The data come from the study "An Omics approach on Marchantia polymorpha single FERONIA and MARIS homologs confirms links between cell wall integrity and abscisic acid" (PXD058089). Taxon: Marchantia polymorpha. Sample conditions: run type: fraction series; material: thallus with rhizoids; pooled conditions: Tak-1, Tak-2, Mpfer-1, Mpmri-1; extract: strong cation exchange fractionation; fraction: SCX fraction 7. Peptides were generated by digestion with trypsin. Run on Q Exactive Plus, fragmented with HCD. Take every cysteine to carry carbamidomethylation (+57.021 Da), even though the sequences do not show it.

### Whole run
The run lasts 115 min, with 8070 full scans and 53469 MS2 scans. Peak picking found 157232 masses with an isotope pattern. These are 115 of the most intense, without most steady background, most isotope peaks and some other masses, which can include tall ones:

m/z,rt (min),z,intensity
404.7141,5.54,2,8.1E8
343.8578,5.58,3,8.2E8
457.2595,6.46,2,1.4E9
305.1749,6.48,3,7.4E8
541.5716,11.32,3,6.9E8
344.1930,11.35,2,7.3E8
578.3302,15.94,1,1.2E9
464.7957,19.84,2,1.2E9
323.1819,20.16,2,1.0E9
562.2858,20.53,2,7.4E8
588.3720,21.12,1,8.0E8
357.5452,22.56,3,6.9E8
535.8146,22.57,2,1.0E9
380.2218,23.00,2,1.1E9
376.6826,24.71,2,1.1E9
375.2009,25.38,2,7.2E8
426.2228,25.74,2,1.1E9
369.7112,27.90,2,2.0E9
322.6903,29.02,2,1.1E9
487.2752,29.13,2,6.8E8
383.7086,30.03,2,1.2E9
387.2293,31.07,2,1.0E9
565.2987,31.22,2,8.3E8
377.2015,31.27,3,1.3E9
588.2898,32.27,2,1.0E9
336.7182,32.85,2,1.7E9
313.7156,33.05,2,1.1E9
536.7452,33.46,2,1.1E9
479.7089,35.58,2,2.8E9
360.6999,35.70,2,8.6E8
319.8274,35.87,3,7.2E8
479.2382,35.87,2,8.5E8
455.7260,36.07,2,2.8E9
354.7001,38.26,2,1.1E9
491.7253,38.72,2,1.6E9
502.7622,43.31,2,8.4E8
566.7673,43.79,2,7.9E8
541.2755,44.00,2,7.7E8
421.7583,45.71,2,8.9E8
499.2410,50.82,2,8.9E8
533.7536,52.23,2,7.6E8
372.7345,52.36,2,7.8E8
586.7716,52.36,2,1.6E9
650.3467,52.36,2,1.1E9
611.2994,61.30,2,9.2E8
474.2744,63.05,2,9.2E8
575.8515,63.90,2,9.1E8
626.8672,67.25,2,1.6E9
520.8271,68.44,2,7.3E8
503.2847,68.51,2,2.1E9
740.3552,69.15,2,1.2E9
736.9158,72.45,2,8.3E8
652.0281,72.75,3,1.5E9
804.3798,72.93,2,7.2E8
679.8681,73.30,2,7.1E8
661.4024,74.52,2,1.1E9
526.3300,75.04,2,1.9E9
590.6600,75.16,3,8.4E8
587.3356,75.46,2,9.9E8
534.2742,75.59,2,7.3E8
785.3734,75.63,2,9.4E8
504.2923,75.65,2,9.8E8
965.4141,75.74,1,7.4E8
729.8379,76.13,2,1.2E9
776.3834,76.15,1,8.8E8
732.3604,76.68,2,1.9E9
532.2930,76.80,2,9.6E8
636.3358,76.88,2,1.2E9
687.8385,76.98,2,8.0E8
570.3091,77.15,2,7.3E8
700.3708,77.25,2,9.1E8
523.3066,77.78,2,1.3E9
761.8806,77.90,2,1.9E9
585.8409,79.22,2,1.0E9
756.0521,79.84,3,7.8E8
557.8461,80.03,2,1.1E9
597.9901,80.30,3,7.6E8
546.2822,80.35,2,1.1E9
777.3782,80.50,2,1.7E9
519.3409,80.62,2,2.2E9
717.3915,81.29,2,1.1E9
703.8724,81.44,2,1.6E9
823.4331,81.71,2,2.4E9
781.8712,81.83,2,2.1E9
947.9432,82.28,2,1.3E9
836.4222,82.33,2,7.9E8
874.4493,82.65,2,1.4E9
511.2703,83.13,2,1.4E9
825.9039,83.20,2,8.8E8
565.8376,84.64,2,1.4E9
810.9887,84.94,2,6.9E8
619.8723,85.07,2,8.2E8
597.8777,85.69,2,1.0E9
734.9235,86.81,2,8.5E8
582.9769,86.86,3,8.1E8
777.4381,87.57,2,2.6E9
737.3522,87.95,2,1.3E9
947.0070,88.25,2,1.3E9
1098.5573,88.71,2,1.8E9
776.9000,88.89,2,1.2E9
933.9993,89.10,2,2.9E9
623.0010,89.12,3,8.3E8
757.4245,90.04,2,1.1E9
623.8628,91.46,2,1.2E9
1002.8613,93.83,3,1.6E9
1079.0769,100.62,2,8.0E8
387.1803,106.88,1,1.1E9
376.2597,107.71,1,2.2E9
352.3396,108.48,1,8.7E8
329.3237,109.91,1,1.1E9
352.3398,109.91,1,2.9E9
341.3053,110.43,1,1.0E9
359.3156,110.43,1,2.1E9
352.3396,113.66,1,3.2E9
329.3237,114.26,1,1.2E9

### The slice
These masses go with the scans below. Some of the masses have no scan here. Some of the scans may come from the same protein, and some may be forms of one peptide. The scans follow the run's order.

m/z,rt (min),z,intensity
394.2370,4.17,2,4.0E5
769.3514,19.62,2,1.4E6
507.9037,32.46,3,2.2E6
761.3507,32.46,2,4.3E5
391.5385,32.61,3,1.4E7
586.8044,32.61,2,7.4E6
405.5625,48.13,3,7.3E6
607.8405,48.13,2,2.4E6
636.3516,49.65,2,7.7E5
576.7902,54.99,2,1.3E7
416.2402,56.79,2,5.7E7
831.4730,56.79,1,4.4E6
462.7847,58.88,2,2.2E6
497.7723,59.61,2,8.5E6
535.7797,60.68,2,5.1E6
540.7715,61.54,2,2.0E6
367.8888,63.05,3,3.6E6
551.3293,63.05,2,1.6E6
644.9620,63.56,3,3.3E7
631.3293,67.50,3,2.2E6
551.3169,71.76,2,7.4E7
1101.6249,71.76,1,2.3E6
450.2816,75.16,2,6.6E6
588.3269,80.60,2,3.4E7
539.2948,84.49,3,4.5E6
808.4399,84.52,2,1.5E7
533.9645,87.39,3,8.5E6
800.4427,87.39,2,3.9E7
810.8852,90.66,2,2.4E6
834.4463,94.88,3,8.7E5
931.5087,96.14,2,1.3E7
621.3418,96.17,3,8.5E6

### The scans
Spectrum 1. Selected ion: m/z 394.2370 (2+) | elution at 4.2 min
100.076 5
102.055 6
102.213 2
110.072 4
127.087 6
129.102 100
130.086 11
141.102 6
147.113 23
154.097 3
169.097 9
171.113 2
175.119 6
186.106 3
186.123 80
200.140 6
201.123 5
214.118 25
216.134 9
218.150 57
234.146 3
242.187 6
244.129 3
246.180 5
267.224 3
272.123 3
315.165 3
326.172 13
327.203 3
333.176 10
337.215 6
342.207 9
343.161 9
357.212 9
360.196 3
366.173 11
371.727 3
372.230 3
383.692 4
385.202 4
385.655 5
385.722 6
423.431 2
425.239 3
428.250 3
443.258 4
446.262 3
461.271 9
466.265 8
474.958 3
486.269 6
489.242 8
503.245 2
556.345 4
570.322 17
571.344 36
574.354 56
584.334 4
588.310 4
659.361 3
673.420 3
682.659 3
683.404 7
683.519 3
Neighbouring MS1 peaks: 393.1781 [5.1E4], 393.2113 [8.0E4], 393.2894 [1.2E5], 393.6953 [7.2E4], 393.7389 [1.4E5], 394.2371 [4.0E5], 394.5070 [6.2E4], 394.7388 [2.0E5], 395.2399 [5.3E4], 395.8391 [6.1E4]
Best candidate: NVIKDAK [0.99]
From: T-complex protein 1 subunit gamma (Mp_7g14360, A0AAF6BZI4)
Ions assigned: y1-18 129.102, y1-17 130.086, y1 147.113, a2 186.123, y2-18 200.140, y2-17 201.123, b2 214.118, int KD-28 216.134, y2 218.150, int IK 242.187, int KD 244.129, y3-18 315.165, b3 327.203, y3 333.176, y6^2 337.215, int IKD 357.212, precursor-17^2 385.722, int IKDA 428.250, y4-18 443.258, y4 461.271, y5-18 556.345, b5 570.322, y5 574.354, y6 673.420

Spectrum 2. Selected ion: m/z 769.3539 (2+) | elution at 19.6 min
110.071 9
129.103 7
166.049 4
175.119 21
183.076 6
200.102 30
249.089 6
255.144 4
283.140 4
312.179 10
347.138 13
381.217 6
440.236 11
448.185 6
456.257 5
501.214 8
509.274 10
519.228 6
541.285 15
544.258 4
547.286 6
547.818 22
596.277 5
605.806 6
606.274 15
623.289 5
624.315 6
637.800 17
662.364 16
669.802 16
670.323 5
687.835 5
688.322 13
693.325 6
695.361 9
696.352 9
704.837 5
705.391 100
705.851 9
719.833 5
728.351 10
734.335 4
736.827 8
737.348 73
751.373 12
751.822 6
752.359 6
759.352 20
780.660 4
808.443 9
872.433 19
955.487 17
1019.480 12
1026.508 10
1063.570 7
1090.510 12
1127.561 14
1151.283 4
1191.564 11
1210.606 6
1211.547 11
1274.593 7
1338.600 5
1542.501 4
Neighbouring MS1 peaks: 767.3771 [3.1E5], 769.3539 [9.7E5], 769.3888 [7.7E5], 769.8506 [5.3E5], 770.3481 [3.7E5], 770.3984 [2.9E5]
Best candidate: AQM(ox)TAMLAM(diox)TQHR [0.60]; AQM(ox)TAM(diox)LAMTQHR [0.30]
From: phosphoglycerate mutase (2,3-diphosphoglycerate-dependent) (AXG93_4170s1030, A0A176VMV5)
Ions assigned, taking the likeliest candidate: immonium H 110.071, y1 175.119, b2-17 183.076, b2 200.102, b3-64 283.140, y2 312.179, b3 347.138, y3 440.236, b4 448.185, b5-18 501.214, b5 519.228, y4 541.285, y10^2 596.277, y11-64^2 637.800, y11^2 669.802, precursor-64^2 737.348, y8 1019.480, y9 1090.510, y10 1191.564, y11-64 1274.593, y11 1338.600

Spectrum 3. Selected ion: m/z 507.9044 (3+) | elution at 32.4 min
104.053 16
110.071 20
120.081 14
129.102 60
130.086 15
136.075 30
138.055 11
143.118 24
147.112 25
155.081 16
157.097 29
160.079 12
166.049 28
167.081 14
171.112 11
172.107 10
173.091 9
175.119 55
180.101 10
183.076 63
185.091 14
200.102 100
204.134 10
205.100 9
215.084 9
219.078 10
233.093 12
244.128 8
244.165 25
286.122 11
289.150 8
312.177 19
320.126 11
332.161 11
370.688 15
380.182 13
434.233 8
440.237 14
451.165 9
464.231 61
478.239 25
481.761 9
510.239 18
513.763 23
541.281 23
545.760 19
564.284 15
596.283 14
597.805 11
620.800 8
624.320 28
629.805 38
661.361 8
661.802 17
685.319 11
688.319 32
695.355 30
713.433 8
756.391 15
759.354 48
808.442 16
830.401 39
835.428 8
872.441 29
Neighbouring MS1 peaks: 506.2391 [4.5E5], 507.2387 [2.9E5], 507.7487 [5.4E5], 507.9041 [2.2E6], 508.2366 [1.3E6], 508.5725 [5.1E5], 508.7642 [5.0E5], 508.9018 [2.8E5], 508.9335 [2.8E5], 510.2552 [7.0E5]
Best candidate: AQMTAM(ox)LAM(ox)TQHR [0.99]
From: phosphoglycerate mutase (2,3-diphosphoglycerate-dependent) (AXG93_4170s1030, A0A176VMV5)
Ions assigned: immonium M 104.053, immonium H 110.071, a2 172.107, y1 175.119, b2-17 183.076, b2 200.102, y2 312.177, int TAM(ox) 320.126, int AM(ox)L 332.161, y6^2 380.182, y3 440.237, int MTAM(ox) 451.165, y8-64^2 478.239, y8^2 510.239, y9-64^2 513.763, y4 541.281, y9^2 545.760, y10-64^2 564.284, y10^2 596.283, y5-64 624.320, y11-64^2 629.805, y11^2 661.802, y5 688.319, y6-64 695.355, y6 759.354, y7-64 808.442, y7 872.441

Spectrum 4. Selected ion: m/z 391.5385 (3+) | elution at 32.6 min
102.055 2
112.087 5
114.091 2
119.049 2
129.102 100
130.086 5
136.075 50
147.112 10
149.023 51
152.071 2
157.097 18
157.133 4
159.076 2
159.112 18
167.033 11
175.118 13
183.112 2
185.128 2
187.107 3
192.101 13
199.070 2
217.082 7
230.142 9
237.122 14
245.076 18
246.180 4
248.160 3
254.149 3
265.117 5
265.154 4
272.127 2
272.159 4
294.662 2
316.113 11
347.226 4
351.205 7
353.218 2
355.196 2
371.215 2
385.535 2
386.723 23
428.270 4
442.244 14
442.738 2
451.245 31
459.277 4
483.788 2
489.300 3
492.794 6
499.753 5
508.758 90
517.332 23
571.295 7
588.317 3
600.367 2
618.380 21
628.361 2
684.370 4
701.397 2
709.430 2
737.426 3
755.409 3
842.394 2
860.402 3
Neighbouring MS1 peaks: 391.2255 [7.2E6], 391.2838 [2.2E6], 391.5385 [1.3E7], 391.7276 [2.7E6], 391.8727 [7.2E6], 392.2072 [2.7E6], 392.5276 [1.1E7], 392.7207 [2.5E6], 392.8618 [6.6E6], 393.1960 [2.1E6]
Best candidate: GVDEALEAGRR [0.99]
From: phosphoglycerate mutase (2,3-diphosphoglycerate-dependent) (AXG93_4170s1030, A0A176VMV5)
Ions assigned: immonium E 102.055, immonium R-17 112.087, a2 129.102, b2 157.097, int AL-28 157.133, y1 175.118, int AL 185.128, int DE-28 217.082, y4^2 230.142, int DE 245.076, y5^2 294.662, int DEA 316.113, y6^2 351.205, y3-17 371.215, precursor-18^3 385.535, y7^2 386.723, y8^2 451.245, y4 459.277, y9^2 508.758, y5-17 571.295, y5 588.317, y6-17 684.370, y6 701.397, y7-17 755.409, b9 842.394

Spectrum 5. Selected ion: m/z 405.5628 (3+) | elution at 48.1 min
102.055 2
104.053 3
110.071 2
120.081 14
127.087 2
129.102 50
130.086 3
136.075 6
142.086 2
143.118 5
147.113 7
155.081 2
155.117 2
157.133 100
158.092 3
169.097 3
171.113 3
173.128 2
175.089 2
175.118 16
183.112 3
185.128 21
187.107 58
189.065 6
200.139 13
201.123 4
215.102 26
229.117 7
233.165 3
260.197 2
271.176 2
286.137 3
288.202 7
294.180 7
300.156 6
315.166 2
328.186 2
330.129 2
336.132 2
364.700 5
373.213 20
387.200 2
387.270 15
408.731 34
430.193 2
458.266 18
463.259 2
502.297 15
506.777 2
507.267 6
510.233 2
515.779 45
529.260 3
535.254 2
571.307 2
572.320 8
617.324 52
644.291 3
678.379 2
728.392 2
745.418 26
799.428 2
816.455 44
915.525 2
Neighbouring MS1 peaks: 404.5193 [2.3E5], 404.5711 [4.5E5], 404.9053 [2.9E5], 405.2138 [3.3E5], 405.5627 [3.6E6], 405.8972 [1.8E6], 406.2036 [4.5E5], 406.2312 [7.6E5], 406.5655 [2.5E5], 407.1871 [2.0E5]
Best candidate: ALDVAKDDVIR [0.99]
From: Uncharacterized protein (AXG93_3218s1190, A0A176WH45)
Ions assigned: int VA-28 143.118, a2 157.133, y1-17 158.092, int VA 171.113, y1 175.118, b2 185.128, int DV-28 187.107, int AK 200.139, int LD-28 201.123, int DV 215.102, int LD 229.117, y2-17 271.176, int DVA 286.137, y2 288.202, b3 300.156, int AKD 315.166, int LDV 328.186, int DDV 330.129, y6-17^2 364.700, y6^2 373.213, y3 387.270, y7^2 408.731, int AKDD 430.193, y8^2 458.266, y4 502.297, y9-18^2 506.777, y9-17^2 507.267, y9^2 515.779, y10^2 572.320, y5 617.324, y6-17 728.392, y6 745.418, y7-17 799.428, y7 816.455, y8 915.525

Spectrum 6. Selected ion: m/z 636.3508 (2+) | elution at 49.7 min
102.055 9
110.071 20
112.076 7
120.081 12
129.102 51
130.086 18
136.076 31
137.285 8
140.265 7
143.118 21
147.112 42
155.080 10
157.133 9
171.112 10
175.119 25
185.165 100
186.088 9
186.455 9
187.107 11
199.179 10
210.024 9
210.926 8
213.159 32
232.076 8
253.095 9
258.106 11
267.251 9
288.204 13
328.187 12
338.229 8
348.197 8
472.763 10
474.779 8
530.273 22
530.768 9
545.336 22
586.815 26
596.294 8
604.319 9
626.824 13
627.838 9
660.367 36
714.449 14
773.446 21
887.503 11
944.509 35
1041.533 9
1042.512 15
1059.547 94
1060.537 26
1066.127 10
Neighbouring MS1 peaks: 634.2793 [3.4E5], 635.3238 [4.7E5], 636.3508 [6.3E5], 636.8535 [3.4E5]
Best candidate: VLDGNIDELRK [0.99]
From: Serine/threonine-protein kinase TOR (Mp_6g14650, A0AAF6BS20)
Ions assigned: immonium E 102.055, y1-18 129.102, y1-17 130.086, y1 147.112, a2 185.165, b2 213.159, b3 328.187, y8^2 472.763, y9^2 530.273, y4 545.336, y10^2 586.815, precursor-17^2 627.838, y5 660.367, y6 773.446, y7 887.503, y8 944.509, y9-18 1041.533, y9-17 1042.512, y9 1059.547

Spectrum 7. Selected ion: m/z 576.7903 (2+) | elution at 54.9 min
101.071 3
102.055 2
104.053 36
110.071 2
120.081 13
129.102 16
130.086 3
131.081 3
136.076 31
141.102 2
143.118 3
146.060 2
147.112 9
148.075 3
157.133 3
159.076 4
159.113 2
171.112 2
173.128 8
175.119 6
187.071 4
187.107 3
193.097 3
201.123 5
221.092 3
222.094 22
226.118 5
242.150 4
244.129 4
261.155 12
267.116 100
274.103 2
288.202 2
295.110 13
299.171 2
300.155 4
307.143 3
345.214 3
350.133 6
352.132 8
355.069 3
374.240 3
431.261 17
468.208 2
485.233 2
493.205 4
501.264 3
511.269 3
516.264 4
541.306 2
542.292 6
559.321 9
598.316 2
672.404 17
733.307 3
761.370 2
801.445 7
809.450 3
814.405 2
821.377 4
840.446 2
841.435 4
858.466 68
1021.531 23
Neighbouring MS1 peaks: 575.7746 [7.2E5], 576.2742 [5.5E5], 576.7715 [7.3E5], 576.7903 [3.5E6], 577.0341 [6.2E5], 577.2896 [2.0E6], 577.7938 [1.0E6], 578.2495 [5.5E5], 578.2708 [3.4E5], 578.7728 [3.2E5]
Best candidate: MYGELQGLNK [0.99]
From: phosphoglycerate mutase (2,3-diphosphoglycerate-dependent) (AXG93_4170s1030, A0A176VMV5)
Ions assigned: immonium Q 101.071, immonium E 102.055, immonium M 104.053, y1-18 129.102, y1-17 130.086, immonium Y 136.076, int GL-28 143.118, y1 147.112, int GE-28 159.076, int GL 171.112, int GE 187.071, int YG-28 193.097, int YG 221.092, int LQ 242.150, y2-17 244.129, y2 261.155, a2 267.116, b2 295.110, int LQG 299.171, int GEL 300.155, int YGE 350.133, b3 352.132, y3 374.240, y4 431.261, y9^2 511.269, y5-17 542.292, y5 559.321, y6 672.404, y7 801.445, y8-17 841.435, y8 858.466, y9 1021.531

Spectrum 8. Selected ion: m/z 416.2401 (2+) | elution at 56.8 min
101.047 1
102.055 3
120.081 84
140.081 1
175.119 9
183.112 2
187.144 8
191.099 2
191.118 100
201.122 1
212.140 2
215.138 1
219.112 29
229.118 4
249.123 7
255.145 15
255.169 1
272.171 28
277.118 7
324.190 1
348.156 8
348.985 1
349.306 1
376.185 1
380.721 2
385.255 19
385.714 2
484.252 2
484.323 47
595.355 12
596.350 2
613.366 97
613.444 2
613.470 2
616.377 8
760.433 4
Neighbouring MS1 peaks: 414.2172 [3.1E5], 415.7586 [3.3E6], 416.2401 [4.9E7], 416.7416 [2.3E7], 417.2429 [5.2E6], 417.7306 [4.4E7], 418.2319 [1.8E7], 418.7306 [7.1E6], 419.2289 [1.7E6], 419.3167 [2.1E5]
Best candidate: AFEVIPR [0.99]
From: T-complex protein 1 subunit gamma (Mp_7g14360, A0AAF6BZI4)
Ions assigned: immonium E 102.055, immonium F 120.081, y1 175.119, a2 191.118, int EV-28 201.122, b2 219.112, int EV 229.118, int FE-28 249.123, y2-17 255.145, y2 272.171, int FE 277.118, b3 348.156, int FEV 376.185, y6^2 380.721, y3 385.255, y4 484.323, y5-18 595.355, y5 613.366, y6 760.433

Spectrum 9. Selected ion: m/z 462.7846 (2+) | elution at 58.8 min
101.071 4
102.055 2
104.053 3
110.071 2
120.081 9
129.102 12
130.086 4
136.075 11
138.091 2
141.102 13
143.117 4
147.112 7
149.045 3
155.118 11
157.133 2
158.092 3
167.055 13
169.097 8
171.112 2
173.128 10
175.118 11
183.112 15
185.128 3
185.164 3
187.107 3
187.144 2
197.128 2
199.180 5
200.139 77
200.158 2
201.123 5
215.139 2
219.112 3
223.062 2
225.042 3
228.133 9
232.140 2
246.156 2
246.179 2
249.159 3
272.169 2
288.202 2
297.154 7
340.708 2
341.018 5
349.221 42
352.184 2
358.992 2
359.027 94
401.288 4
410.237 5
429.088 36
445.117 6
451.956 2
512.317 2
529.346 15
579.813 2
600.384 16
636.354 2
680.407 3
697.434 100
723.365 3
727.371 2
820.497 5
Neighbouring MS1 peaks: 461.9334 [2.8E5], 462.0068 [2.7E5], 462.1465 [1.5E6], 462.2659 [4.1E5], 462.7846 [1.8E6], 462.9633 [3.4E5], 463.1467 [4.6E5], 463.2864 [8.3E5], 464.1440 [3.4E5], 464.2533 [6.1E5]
Best candidate: NLPAQLIR [0.99]
From: Peroxidase (AXG93_1130s1730, A0A176VG79)
Ions assigned: immonium Q 101.071, int PA-28 141.102, y1-17 158.092, int PA 169.097, y1 175.118, a2 200.139, b2 228.133, y2 288.202, int PAQ 297.154, y6-17^2 340.708, y6^2 349.221, y3 401.288, int LPAQ 410.237, y4-17 512.317, y4 529.346, y5 600.384, y6-17 680.407, y6 697.434

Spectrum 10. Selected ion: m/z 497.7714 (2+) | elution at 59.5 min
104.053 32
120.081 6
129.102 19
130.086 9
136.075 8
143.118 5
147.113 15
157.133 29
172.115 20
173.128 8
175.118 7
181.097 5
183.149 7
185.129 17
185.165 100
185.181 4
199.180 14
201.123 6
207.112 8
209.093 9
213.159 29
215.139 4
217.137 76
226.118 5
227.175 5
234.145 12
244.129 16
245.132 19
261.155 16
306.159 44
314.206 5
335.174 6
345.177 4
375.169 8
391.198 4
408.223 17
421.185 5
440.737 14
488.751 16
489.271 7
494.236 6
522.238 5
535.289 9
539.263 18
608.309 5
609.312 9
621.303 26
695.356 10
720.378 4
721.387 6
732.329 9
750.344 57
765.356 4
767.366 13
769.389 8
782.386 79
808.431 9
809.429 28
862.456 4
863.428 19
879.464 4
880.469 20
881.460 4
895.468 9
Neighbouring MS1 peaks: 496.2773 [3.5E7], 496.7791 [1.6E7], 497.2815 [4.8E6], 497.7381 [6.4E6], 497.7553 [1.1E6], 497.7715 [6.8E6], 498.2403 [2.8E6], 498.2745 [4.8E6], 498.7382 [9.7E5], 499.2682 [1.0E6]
Best candidate: VLSGVMFNK [0.99]
From: T-complex protein 1 subunit gamma (Mp_7g14360, A0AAF6BZI4)
Ions assigned: immonium M 104.053, immonium F 120.081, y1-18 129.102, y1-17 130.086, y1 147.113, a2 185.165, b2 213.159, y2-17 244.129, y2 261.155, int SGVM 375.169, y3-17 391.198, y3 408.223, y4-17 522.238, y4 539.263, y5-17 621.303, y6 695.356, y7-17 765.356, y7 782.386, y8 895.468

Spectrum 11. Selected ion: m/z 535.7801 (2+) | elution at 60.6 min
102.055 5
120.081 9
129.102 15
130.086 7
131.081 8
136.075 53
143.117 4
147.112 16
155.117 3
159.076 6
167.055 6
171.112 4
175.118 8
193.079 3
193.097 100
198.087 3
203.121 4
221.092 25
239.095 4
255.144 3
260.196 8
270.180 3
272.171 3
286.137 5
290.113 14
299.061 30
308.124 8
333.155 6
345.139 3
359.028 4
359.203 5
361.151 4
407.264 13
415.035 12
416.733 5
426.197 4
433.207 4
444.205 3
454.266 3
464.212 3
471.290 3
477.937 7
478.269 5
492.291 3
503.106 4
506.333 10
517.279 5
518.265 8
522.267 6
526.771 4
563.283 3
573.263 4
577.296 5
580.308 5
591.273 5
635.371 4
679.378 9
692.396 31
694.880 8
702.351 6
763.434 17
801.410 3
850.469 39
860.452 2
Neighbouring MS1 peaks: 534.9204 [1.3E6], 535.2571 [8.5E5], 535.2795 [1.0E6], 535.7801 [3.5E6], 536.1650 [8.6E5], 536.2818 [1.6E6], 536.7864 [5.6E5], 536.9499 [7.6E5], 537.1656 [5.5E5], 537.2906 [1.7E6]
Best candidate: GYSAGEVFIK [0.99]
From: signal peptidase I (AXG93_2685s1000, A0A176WMG3)
Ions assigned: immonium E 102.055, immonium F 120.081, y1-18 129.102, y1-17 130.086, int SA-28 131.081, immonium Y 136.075, y1 147.112, int SA 159.076, a2 193.097, b2 221.092, y2 260.196, int GEV 286.137, b3-18 290.113, b3 308.124, int SAGE 345.139, b4-18 361.151, y3 407.264, y8-18^2 416.733, int GEVF 433.207, y4 506.333, precursor-18^2 526.771, y5 635.371, y6 692.396, y7 763.434, y8 850.469

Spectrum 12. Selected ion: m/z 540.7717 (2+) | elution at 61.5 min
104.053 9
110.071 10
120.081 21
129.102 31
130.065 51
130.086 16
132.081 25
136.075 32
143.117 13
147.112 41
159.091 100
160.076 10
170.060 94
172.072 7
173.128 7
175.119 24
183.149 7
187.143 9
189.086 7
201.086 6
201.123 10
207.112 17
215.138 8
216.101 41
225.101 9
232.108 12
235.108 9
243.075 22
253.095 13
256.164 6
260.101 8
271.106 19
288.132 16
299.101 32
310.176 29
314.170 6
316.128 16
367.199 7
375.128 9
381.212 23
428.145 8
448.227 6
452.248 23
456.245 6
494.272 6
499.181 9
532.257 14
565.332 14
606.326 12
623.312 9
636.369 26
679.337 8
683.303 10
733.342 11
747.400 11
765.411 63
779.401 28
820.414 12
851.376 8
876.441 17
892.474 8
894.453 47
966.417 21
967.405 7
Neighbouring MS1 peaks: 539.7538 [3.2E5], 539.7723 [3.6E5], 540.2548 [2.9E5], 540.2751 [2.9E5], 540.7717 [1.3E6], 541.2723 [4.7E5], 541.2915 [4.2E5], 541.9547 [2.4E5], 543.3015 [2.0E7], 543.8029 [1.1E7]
Best candidate: WEEALAAYK [0.99]
From: Serine/threonine-protein kinase TOR (Mp_6g14650, A0AAF6BS20)
Ions assigned: y1-18 129.102, y1-17 130.086, immonium Y 136.075, y1 147.112, immonium W 159.091, int EA 201.086, int AY-28 207.112, int AY 235.108, int ALA 256.164, a2 288.132, y2 310.176, int EAL 314.170, b2 316.128, y3 381.212, y4 452.248, precursor-17^2 532.257, y5 565.332, y6 636.369, y7-18 747.400, y7 765.411, y8-18 876.441, y8 894.453

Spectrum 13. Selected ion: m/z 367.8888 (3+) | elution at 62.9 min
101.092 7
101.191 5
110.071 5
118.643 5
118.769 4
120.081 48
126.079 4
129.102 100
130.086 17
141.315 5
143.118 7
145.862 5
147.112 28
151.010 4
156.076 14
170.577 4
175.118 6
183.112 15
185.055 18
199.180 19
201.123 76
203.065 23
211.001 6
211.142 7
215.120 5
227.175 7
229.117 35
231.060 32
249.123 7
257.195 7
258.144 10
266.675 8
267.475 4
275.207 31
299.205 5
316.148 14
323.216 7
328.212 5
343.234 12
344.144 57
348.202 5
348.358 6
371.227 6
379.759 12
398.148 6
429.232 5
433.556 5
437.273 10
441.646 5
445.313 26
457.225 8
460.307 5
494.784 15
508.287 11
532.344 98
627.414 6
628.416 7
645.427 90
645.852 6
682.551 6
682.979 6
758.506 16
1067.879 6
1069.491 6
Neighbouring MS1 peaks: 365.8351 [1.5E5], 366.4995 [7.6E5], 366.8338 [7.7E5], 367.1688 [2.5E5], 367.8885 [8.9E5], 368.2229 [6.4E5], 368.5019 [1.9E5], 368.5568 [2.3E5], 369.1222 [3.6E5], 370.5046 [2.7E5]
Best candidate: IDDILSGLKK [0.99]
From: T-complex protein 1 subunit gamma (Mp_7g14360, A0AAF6BZI4)
Ions assigned: y1-18 129.102, y1-17 130.086, y1 147.112, int IL-28 199.180, a2 201.123, int DD-28 203.065, int IL 227.175, b2 229.117, int DD 231.060, y2-18 257.195, int LSG 258.144, y5^2 266.675, y2 275.207, int GLK 299.205, a3 316.148, y6^2 323.216, b3 344.144, int ILSG 371.227, y7^2 379.759, a4 429.232, y8^2 437.273, y4 445.313, b4 457.225, y9^2 494.784, y5 532.344, y6-18 627.414, y6 645.427, y7 758.506

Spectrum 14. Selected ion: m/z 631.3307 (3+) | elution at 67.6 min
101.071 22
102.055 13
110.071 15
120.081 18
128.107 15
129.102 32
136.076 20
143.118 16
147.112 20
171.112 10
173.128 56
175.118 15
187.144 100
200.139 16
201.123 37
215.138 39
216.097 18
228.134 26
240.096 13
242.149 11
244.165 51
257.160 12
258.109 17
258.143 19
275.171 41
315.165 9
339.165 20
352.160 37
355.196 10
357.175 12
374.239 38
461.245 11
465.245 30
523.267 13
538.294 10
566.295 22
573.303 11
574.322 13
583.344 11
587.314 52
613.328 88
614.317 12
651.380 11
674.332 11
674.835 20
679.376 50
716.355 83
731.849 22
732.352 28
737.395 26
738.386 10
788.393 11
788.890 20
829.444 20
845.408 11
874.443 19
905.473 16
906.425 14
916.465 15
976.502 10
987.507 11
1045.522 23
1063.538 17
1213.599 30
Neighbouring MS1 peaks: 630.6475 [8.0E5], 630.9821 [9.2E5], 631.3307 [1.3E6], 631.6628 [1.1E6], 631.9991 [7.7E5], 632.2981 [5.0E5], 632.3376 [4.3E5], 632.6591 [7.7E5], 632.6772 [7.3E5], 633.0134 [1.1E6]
Best candidate: TLVDHIPEASLESQQPK [0.99]
From: Splicing factor YJU2 (AXG93_1847s1150, A0A176VFH5)
Ions assigned: immonium Q 101.071, immonium E 102.055, immonium H 110.071, y1-18 129.102, y1 147.112, a2 187.144, b2 215.138, y2 244.165, int VDH 352.160, y3-17 355.196, int LVDH 465.245, b10-18^2 523.267, a5 538.294, b5 566.295, y5 587.314, a6 651.380, b6 679.376, y6 716.355, y7 829.444, b8 905.473, y8 916.465, b9 976.502, y9 987.507, b10-18 1045.522, b10 1063.538, y11 1213.599

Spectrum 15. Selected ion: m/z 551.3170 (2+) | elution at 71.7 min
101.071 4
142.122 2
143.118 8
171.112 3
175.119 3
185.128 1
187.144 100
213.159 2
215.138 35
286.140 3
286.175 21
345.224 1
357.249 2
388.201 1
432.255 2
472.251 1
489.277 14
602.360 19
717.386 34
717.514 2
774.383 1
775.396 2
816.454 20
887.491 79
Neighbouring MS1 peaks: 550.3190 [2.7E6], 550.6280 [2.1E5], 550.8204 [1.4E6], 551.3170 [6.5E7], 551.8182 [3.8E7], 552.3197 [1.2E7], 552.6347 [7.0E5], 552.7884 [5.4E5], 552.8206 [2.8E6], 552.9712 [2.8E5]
Best candidate: TIAVDLGSGLR [0.99]
From: T-complex protein 1 subunit gamma (Mp_7g14360, A0AAF6BZI4)
Ions assigned: int AV-28 143.118, int AV 171.112, y1 175.119, int IA 185.128, a2 187.144, b2 215.138, int AVD 286.140, b3 286.175, y3 345.224, y4 432.255, y5-17 472.251, y5 489.277, y6 602.360, y7 717.386, y8 816.454, y9 887.491

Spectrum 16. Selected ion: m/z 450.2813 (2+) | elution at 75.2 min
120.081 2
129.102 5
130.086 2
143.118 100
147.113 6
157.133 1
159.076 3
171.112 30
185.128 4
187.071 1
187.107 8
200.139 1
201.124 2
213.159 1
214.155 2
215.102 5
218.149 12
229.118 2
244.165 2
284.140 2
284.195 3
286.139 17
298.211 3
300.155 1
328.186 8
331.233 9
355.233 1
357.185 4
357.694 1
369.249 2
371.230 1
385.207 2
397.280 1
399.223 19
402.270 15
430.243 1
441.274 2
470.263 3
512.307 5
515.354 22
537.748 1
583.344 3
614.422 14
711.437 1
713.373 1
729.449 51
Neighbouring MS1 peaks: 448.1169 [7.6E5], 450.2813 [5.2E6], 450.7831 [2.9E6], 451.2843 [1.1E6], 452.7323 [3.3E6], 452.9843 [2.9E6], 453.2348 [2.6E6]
Best candidate: GLDVIALAK [0.99]
From: Peroxidase (AXG93_1130s1730, A0A176VG79)
Ions assigned: y1-18 129.102, y1-17 130.086, a2 143.118, y1 147.113, int IA-28 157.133, b2 171.112, int IA 185.128, int DV-28 187.107, y2-18 200.139, y2-17 201.124, int VI 213.159, int DV 215.102, y2 218.149, int LD 229.118, int VIA 284.195, b3 286.139, int IAL 298.211, int LDV 328.186, y3 331.233, int IALA 369.249, b4 385.207, int VIAL 397.280, int DVIA 399.223, y4 402.270, precursor-18^2 441.274, y5 515.354, y6 614.422, y7-18 711.437, y7 729.449

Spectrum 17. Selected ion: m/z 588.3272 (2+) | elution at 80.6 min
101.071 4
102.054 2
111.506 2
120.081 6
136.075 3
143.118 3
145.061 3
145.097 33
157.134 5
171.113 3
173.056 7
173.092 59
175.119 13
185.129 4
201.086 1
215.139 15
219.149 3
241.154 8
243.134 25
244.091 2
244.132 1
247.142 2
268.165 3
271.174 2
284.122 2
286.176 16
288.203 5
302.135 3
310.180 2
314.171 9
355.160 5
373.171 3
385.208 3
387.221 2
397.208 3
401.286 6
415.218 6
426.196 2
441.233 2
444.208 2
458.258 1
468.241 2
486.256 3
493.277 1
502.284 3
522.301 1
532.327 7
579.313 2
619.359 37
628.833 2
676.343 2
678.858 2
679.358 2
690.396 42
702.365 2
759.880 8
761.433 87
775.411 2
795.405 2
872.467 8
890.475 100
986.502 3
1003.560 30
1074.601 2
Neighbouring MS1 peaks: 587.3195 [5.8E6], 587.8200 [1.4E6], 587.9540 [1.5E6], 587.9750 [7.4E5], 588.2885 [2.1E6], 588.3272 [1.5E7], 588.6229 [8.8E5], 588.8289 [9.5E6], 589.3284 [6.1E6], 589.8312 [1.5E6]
Best candidate: TAIEAASMLLR [0.99]
From: T-complex protein 1 subunit gamma (Mp_7g14360, A0AAF6BZI4)
Ions assigned: immonium E 102.054, a2 145.097, int AI-28 157.134, b2 173.092, y1 175.119, int AI 185.129, int EA 201.086, int IE-28 215.139, int IE 243.134, b3-18 268.165, y2-17 271.174, b3 286.176, y2 288.203, y5^2 310.180, int AIE 314.171, int AIEA 385.208, a4 387.221, b4-18 397.208, y3 401.286, b4 415.218, a5 458.258, b5-18 468.241, b5 486.256, y9-18^2 493.277, y9^2 502.284, y4 532.327, y5 619.359, y6 690.396, y7 761.433, y8-18 872.467, y8 890.475, y9 1003.560, y10 1074.601

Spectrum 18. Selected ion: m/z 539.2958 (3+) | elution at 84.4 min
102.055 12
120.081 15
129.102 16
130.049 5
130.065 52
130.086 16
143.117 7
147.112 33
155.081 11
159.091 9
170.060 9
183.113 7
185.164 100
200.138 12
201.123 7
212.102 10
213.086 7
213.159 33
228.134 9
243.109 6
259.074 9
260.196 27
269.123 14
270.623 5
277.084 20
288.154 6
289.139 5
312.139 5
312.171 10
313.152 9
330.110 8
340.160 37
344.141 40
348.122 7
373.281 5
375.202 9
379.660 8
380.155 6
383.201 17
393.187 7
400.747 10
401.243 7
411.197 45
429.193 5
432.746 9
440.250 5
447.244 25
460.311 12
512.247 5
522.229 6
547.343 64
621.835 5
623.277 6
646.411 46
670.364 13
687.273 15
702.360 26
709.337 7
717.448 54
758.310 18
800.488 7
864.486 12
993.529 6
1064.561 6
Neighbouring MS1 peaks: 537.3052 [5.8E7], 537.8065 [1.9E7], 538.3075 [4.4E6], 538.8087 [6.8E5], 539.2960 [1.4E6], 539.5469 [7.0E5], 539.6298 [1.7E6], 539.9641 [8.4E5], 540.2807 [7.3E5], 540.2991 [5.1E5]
Best candidate: LVPGGGAAEM(ox)AVSSILK [0.99]
From: T-complex protein 1 subunit gamma (Mp_7g14360, A0AAF6BZI4)
Ions assigned: immonium E 102.055, y1-18 129.102, y1-17 130.086, y1 147.112, int PG 155.081, int SI-18 183.113, a2 185.164, int SI 201.123, int PGG 212.102, b2 213.159, int GGGA 243.109, int EM(ox)-18 259.074, y2 260.196, int PGGG 269.123, int EM(ox) 277.084, int SSI 288.154, int AEM(ox)-18 330.110, int PGGGA 340.160, int AEM(ox) 348.122, y3 373.281, y8-64^2 400.747, int PGGGAA 411.197, y8^2 432.746, y4 460.311, y5 547.343, y6 646.411, y15-64^2 670.364, y15^2 702.360, y7 717.448, y8-64 800.488, y8 864.486, y9 993.529, y10 1064.561

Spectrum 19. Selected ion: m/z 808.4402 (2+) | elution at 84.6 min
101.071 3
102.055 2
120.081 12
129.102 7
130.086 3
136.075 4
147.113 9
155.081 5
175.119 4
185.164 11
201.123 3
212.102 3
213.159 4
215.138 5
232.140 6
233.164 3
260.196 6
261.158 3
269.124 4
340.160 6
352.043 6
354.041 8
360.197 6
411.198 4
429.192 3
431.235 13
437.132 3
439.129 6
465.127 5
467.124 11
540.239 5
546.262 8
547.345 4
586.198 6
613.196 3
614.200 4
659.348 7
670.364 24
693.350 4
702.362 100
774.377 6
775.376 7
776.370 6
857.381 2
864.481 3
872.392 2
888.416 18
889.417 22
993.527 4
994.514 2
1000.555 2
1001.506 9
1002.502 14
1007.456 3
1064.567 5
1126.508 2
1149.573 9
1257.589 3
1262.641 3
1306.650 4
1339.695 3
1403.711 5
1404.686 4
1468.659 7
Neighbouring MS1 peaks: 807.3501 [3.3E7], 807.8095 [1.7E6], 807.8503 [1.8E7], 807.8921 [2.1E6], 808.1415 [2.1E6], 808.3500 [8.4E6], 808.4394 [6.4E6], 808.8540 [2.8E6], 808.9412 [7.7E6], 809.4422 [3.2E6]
The same neutral mass as scan 18, in a different charge state and at about the same time. The peaks in common include scan 18's b2, y1, y2, y5, y8, y9, y10 and y15^2.
Best candidate: LVPGGGAAEM(ox)AVSSILK [0.99]
From: T-complex protein 1 subunit gamma (Mp_7g14360, A0AAF6BZI4)
Ions assigned: immonium E 102.055, y1-18 129.102, y1-17 130.086, y1 147.113, a2 185.164, int PGG 212.102, b2 213.159, y2 260.196, int PGGG 269.124, int PGGGA 340.160, int PGGGAA 411.198, y5 547.345, y15-64^2 670.364, y15-18^2 693.350, y15^2 702.362, y8 864.481, y9 993.527, y10 1064.567, y15 1403.711

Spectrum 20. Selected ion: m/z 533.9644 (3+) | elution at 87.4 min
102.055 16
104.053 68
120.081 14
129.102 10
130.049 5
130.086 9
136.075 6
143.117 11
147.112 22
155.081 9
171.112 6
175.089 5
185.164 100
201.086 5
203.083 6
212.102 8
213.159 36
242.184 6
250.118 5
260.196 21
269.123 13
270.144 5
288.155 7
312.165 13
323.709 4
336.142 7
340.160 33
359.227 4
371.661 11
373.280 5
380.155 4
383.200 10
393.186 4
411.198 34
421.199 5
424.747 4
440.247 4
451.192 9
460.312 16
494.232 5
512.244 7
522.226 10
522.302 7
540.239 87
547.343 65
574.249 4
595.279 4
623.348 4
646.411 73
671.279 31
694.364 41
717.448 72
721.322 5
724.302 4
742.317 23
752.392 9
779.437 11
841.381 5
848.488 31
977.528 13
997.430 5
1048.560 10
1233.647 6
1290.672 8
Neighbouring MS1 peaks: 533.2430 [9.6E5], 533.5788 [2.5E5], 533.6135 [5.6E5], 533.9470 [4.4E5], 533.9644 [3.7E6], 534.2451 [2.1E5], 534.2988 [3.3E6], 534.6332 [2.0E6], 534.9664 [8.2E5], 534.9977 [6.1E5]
Against scan 18, the neutral mass is about 15.99 Da lighter. Recurring here: scan 18's b2, y1, y2, y3, y4, y5, y6 and y7. Moved by the same mass, divided by the ion's charge: scan 18's y8 to 848.488, y8^2 to 424.747, y9 to 977.528, y10 to 1048.560, y15^2 to 694.364.
Best candidate: LVPGGGAAEMAVSSILK [0.99]
From: T-complex protein 1 subunit gamma (Mp_7g14360, A0AAF6BZI4)
Ions assigned: immonium E 102.055, immonium M 104.053, y1-18 129.102, y1-17 130.086, int AV-28 143.117, y1 147.112, int PG 155.081, int AV 171.112, int MA-28 175.089, a2 185.164, int AE 201.086, int MA 203.083, int PGG 212.102, b2 213.159, y2-18 242.184, y2 260.196, int PGGG 269.123, int SSI-18 270.144, int SSI 288.155, y6^2 323.709, int PGGGA 340.160, y7^2 359.227, y3 373.280, int PGGGAA 411.198, y8^2 424.747, y4 460.312, y5 547.343, b8 623.348, y6 646.411, y15^2 694.364, y7 717.448, b9 752.392, y8 848.488, y9 977.528, y10 1048.560, y13 1233.647, y14 1290.672
Probable co-eluting peptide: IM(ox)TDPFVGSLTFVR (3+), giving y4 522.302, b5 574.249, b6 721.322, y7 779.437

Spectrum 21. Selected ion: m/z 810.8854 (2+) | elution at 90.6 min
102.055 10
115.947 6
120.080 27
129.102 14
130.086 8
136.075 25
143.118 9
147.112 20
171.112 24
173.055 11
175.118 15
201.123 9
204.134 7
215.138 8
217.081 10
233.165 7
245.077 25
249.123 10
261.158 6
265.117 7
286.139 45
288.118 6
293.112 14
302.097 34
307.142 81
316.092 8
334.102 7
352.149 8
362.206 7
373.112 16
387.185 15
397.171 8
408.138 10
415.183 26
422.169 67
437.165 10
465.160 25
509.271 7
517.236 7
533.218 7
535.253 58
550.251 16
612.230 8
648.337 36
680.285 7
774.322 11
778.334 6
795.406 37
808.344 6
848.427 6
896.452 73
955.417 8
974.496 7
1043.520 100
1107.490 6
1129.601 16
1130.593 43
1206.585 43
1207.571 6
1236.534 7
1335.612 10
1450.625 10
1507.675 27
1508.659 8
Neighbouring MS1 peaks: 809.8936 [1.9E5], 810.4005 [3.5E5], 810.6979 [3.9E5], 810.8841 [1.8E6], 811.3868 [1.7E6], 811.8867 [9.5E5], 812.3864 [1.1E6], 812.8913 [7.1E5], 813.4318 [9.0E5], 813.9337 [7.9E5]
Best candidate: IGDEYFTFIIDCK [0.99]
From: T-complex protein 1 subunit gamma (Mp_7g14360, A0AAF6BZI4)
Ions assigned: immonium E 102.055, immonium F 120.080, y1-18 129.102, y1-17 130.086, immonium Y 136.075, a2 143.118, y1 147.112, b2 171.112, int GD 173.055, int DE-28 217.081, int FI-28 233.165, int DE 245.077, int FT 249.123, int FI 261.158, int EY-28 265.117, b3 286.139, int EY 293.112, int GDE 302.097, y2 307.142, int TFI 362.206, a4 387.185, b4-18 397.171, int DEY 408.138, b4 415.183, y3 422.169, int GDEY 465.160, int FTFI 509.271, y4 535.253, y5 648.337, y6 795.406, b7-18 808.344, y7 896.452, b8-18 955.417, y8 1043.520, y9 1206.585, y12 1507.675

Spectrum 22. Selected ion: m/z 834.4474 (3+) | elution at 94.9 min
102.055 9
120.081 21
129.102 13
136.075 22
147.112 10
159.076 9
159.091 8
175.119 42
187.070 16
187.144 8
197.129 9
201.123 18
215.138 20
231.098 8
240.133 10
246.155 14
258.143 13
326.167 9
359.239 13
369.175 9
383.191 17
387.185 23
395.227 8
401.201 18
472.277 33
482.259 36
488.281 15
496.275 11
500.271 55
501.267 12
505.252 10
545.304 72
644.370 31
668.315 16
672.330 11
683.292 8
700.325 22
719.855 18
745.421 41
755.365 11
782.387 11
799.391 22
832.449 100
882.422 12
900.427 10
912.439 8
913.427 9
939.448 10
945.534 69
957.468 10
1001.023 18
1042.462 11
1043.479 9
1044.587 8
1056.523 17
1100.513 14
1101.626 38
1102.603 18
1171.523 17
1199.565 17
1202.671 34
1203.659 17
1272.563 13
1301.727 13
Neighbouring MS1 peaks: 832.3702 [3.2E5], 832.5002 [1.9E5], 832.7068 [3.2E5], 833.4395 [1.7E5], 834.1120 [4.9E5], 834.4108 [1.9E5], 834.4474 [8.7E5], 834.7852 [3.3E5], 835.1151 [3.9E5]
Best candidate: LTEGVPASSNSGVVTGVLSTVGELAR selected as M+1 [0.99]
From: Serine/threonine-protein kinase TOR (Mp_6g14650, A0AAF6BS20)
Ions assigned: immonium E 102.055, int AS 159.076, y1 175.119, int EG 187.070, a2 187.144, b2-18 197.129, int VT 201.123, b2 215.138, int TE 231.098, int VTG-18 240.133, y2 246.155, int VTG 258.143, b3-18 326.167, y3 359.239, b4-18 383.191, int TEGV 387.185, b4 401.201, a5 472.277, b5-18 482.259, y4 488.281, b5 500.271, y5 545.304, y6 644.370, y7 745.421, y8 832.449, b10-17 939.448, y9 945.534, y21^2 1001.023, b12 1100.513, y11 1101.626, y12 1202.671, y13 1301.727

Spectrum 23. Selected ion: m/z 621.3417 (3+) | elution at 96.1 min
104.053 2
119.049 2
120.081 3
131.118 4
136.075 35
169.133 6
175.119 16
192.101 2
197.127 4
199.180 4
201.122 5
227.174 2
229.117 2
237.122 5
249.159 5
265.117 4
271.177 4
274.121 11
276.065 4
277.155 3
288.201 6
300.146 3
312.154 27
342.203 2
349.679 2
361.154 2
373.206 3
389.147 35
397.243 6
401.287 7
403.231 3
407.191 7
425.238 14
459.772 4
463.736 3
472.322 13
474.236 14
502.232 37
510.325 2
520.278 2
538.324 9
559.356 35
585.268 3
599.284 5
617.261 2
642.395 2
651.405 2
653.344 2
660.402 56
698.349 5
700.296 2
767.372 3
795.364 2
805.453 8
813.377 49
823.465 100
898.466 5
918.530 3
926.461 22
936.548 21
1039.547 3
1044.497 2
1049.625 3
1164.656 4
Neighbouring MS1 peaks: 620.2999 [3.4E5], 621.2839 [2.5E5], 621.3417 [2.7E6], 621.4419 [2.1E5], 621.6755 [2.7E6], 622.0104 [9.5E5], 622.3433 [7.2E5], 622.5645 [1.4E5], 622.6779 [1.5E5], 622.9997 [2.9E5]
Best candidate: ICDIPVDIIYTSALIR [0.99]
From: phosphoglycerate mutase (2,3-diphosphoglycerate-dependent) (AXG93_4170s1030, A0A176VMV5)
Ions assigned: immonium Y 136.075, int PV-28 169.133, y1 175.119, int PV 197.127, int II-28 199.180, int DI-28 201.122, int II 227.174, int DI 229.117, int YT-28 237.122, int IY-28 249.159, int YT 265.117, y2-17 271.177, b2 274.121, int CD 276.065, int IY 277.155, y2 288.201, int PVD 312.154, int DII 342.203, a3 361.154, int TSAL 373.206, b3 389.147, y3 401.287, y7-18^2 403.231, int DIPV 425.238, y8-18^2 459.772, y4 472.322, a4 474.236, b4 502.232, int PVDII 538.324, y5 559.356, b5 599.284, y6-18 642.395, y6 660.402, b6 698.349, b7-18 795.364, y7-18 805.453, b7 813.377, y7 823.465, a8 898.466, y8-18 918.530, b8 926.461, y8 936.548, b9 1039.547, y9 1049.625, y10 1164.656

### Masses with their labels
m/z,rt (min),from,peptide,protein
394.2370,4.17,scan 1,NVIKDAK,T-complex protein 1 subunit gamma (A0AAF6BZI4)
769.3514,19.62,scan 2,AQM(ox)TAMLAM(diox)TQHR (site uncertain),"phosphoglycerate mutase (2,3-diphosphoglycerate-dependent) (A0A176VMV5)"
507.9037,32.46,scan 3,AQMTAM(ox)LAM(ox)TQHR,"phosphoglycerate mutase (2,3-diphosphoglycerate-dependent) (A0A176VMV5)"
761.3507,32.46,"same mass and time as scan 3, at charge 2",AQMTAM(ox)LAM(ox)TQHR,"phosphoglycerate mutase (2,3-diphosphoglycerate-dependent) (A0A176VMV5)"
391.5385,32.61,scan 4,GVDEALEAGRR,"phosphoglycerate mutase (2,3-diphosphoglycerate-dependent) (A0A176VMV5)"
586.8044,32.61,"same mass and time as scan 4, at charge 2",GVDEALEAGRR,"phosphoglycerate mutase (2,3-diphosphoglycerate-dependent) (A0A176VMV5)"
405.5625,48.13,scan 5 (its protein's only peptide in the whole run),ALDVAKDDVIR,Uncharacterized protein (A0A176WH45) (rests on one peptide)
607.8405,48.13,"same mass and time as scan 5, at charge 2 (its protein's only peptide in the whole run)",ALDVAKDDVIR,Uncharacterized protein (A0A176WH45) (rests on one peptide)
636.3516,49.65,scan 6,VLDGNIDELRK,Serine/threonine-protein kinase TOR (A0AAF6BS20)
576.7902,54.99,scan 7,MYGELQGLNK,"phosphoglycerate mutase (2,3-diphosphoglycerate-dependent) (A0A176VMV5)"
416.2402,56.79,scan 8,AFEVIPR,T-complex protein 1 subunit gamma (A0AAF6BZI4)
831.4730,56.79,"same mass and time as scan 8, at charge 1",AFEVIPR,T-complex protein 1 subunit gamma (A0AAF6BZI4)
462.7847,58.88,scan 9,NLPAQLIR,Peroxidase (A0A176VG79)
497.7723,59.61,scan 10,VLSGVMFNK,T-complex protein 1 subunit gamma (A0AAF6BZI4)
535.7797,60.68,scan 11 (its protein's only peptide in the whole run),GYSAGEVFIK,signal peptidase I (A0A176WMG3) (rests on one peptide)
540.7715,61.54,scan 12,WEEALAAYK,Serine/threonine-protein kinase TOR (A0AAF6BS20)
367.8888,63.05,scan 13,IDDILSGLKK,T-complex protein 1 subunit gamma (A0AAF6BZI4)
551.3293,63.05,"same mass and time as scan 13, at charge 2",IDDILSGLKK,T-complex protein 1 subunit gamma (A0AAF6BZI4)
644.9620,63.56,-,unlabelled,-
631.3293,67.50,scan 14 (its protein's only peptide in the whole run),TLVDHIPEASLESQQPK,Splicing factor YJU2 (A0A176VFH5) (rests on one peptide)
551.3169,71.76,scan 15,TIAVDLGSGLR,T-complex protein 1 subunit gamma (A0AAF6BZI4)
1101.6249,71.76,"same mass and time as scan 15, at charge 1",TIAVDLGSGLR,T-complex protein 1 subunit gamma (A0AAF6BZI4)
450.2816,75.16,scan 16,GLDVIALAK,Peroxidase (A0A176VG79)
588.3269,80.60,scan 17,TAIEAASMLLR,T-complex protein 1 subunit gamma (A0AAF6BZI4)
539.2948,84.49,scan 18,LVPGGGAAEM(ox)AVSSILK,T-complex protein 1 subunit gamma (A0AAF6BZI4)
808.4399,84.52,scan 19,LVPGGGAAEM(ox)AVSSILK,T-complex protein 1 subunit gamma (A0AAF6BZI4)
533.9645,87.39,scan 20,LVPGGGAAEMAVSSILK,T-complex protein 1 subunit gamma (A0AAF6BZI4)
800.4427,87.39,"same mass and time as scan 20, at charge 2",LVPGGGAAEMAVSSILK,T-complex protein 1 subunit gamma (A0AAF6BZI4)
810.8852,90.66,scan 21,IGDEYFTFIIDCK,T-complex protein 1 subunit gamma (A0AAF6BZI4)
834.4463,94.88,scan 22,LTEGVPASSNSGVVTGVLSTVGELAR selected as M+1,Serine/threonine-protein kinase TOR (A0AAF6BS20)
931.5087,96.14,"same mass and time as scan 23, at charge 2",ICDIPVDIIYTSALIR,"phosphoglycerate mutase (2,3-diphosphoglycerate-dependent) (A0A176VMV5)"
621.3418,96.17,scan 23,ICDIPVDIIYTSALIR,"phosphoglycerate mutase (2,3-diphosphoglycerate-dependent) (A0A176VMV5)"

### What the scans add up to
- Scans 1, 8, 10, 13, 15, 17, 18, 19, 20 and 21: 8 peptides of T-complex protein 1 subunit gamma (Mp_7g14360, A0AAF6BZI4). These scans cover residues 180-190, 213-221, 355-367, 400-423, 443-449 and 508-528 of its 556 residues.
- Scans 2, 3, 4, 7 and 23: 4 peptides of phosphoglycerate mutase (2,3-diphosphoglycerate-dependent) (AXG93_4170s1030, A0A176VMV5). These scans cover residues 123-162 and 205-214 of its 344 residues.
- Scans 6, 12 and 22: 3 peptides of Serine/threonine-protein kinase TOR (Mp_6g14650, A0AAF6BS20). These scans cover residues 650-675, 1042-1052 and 1348-1356 of its 2440 residues.
- Scans 9 and 16: 2 peptides of Peroxidase (AXG93_1130s1730, A0A176VG79). These scans cover residues 66-73 and 111-119 of its 338 residues.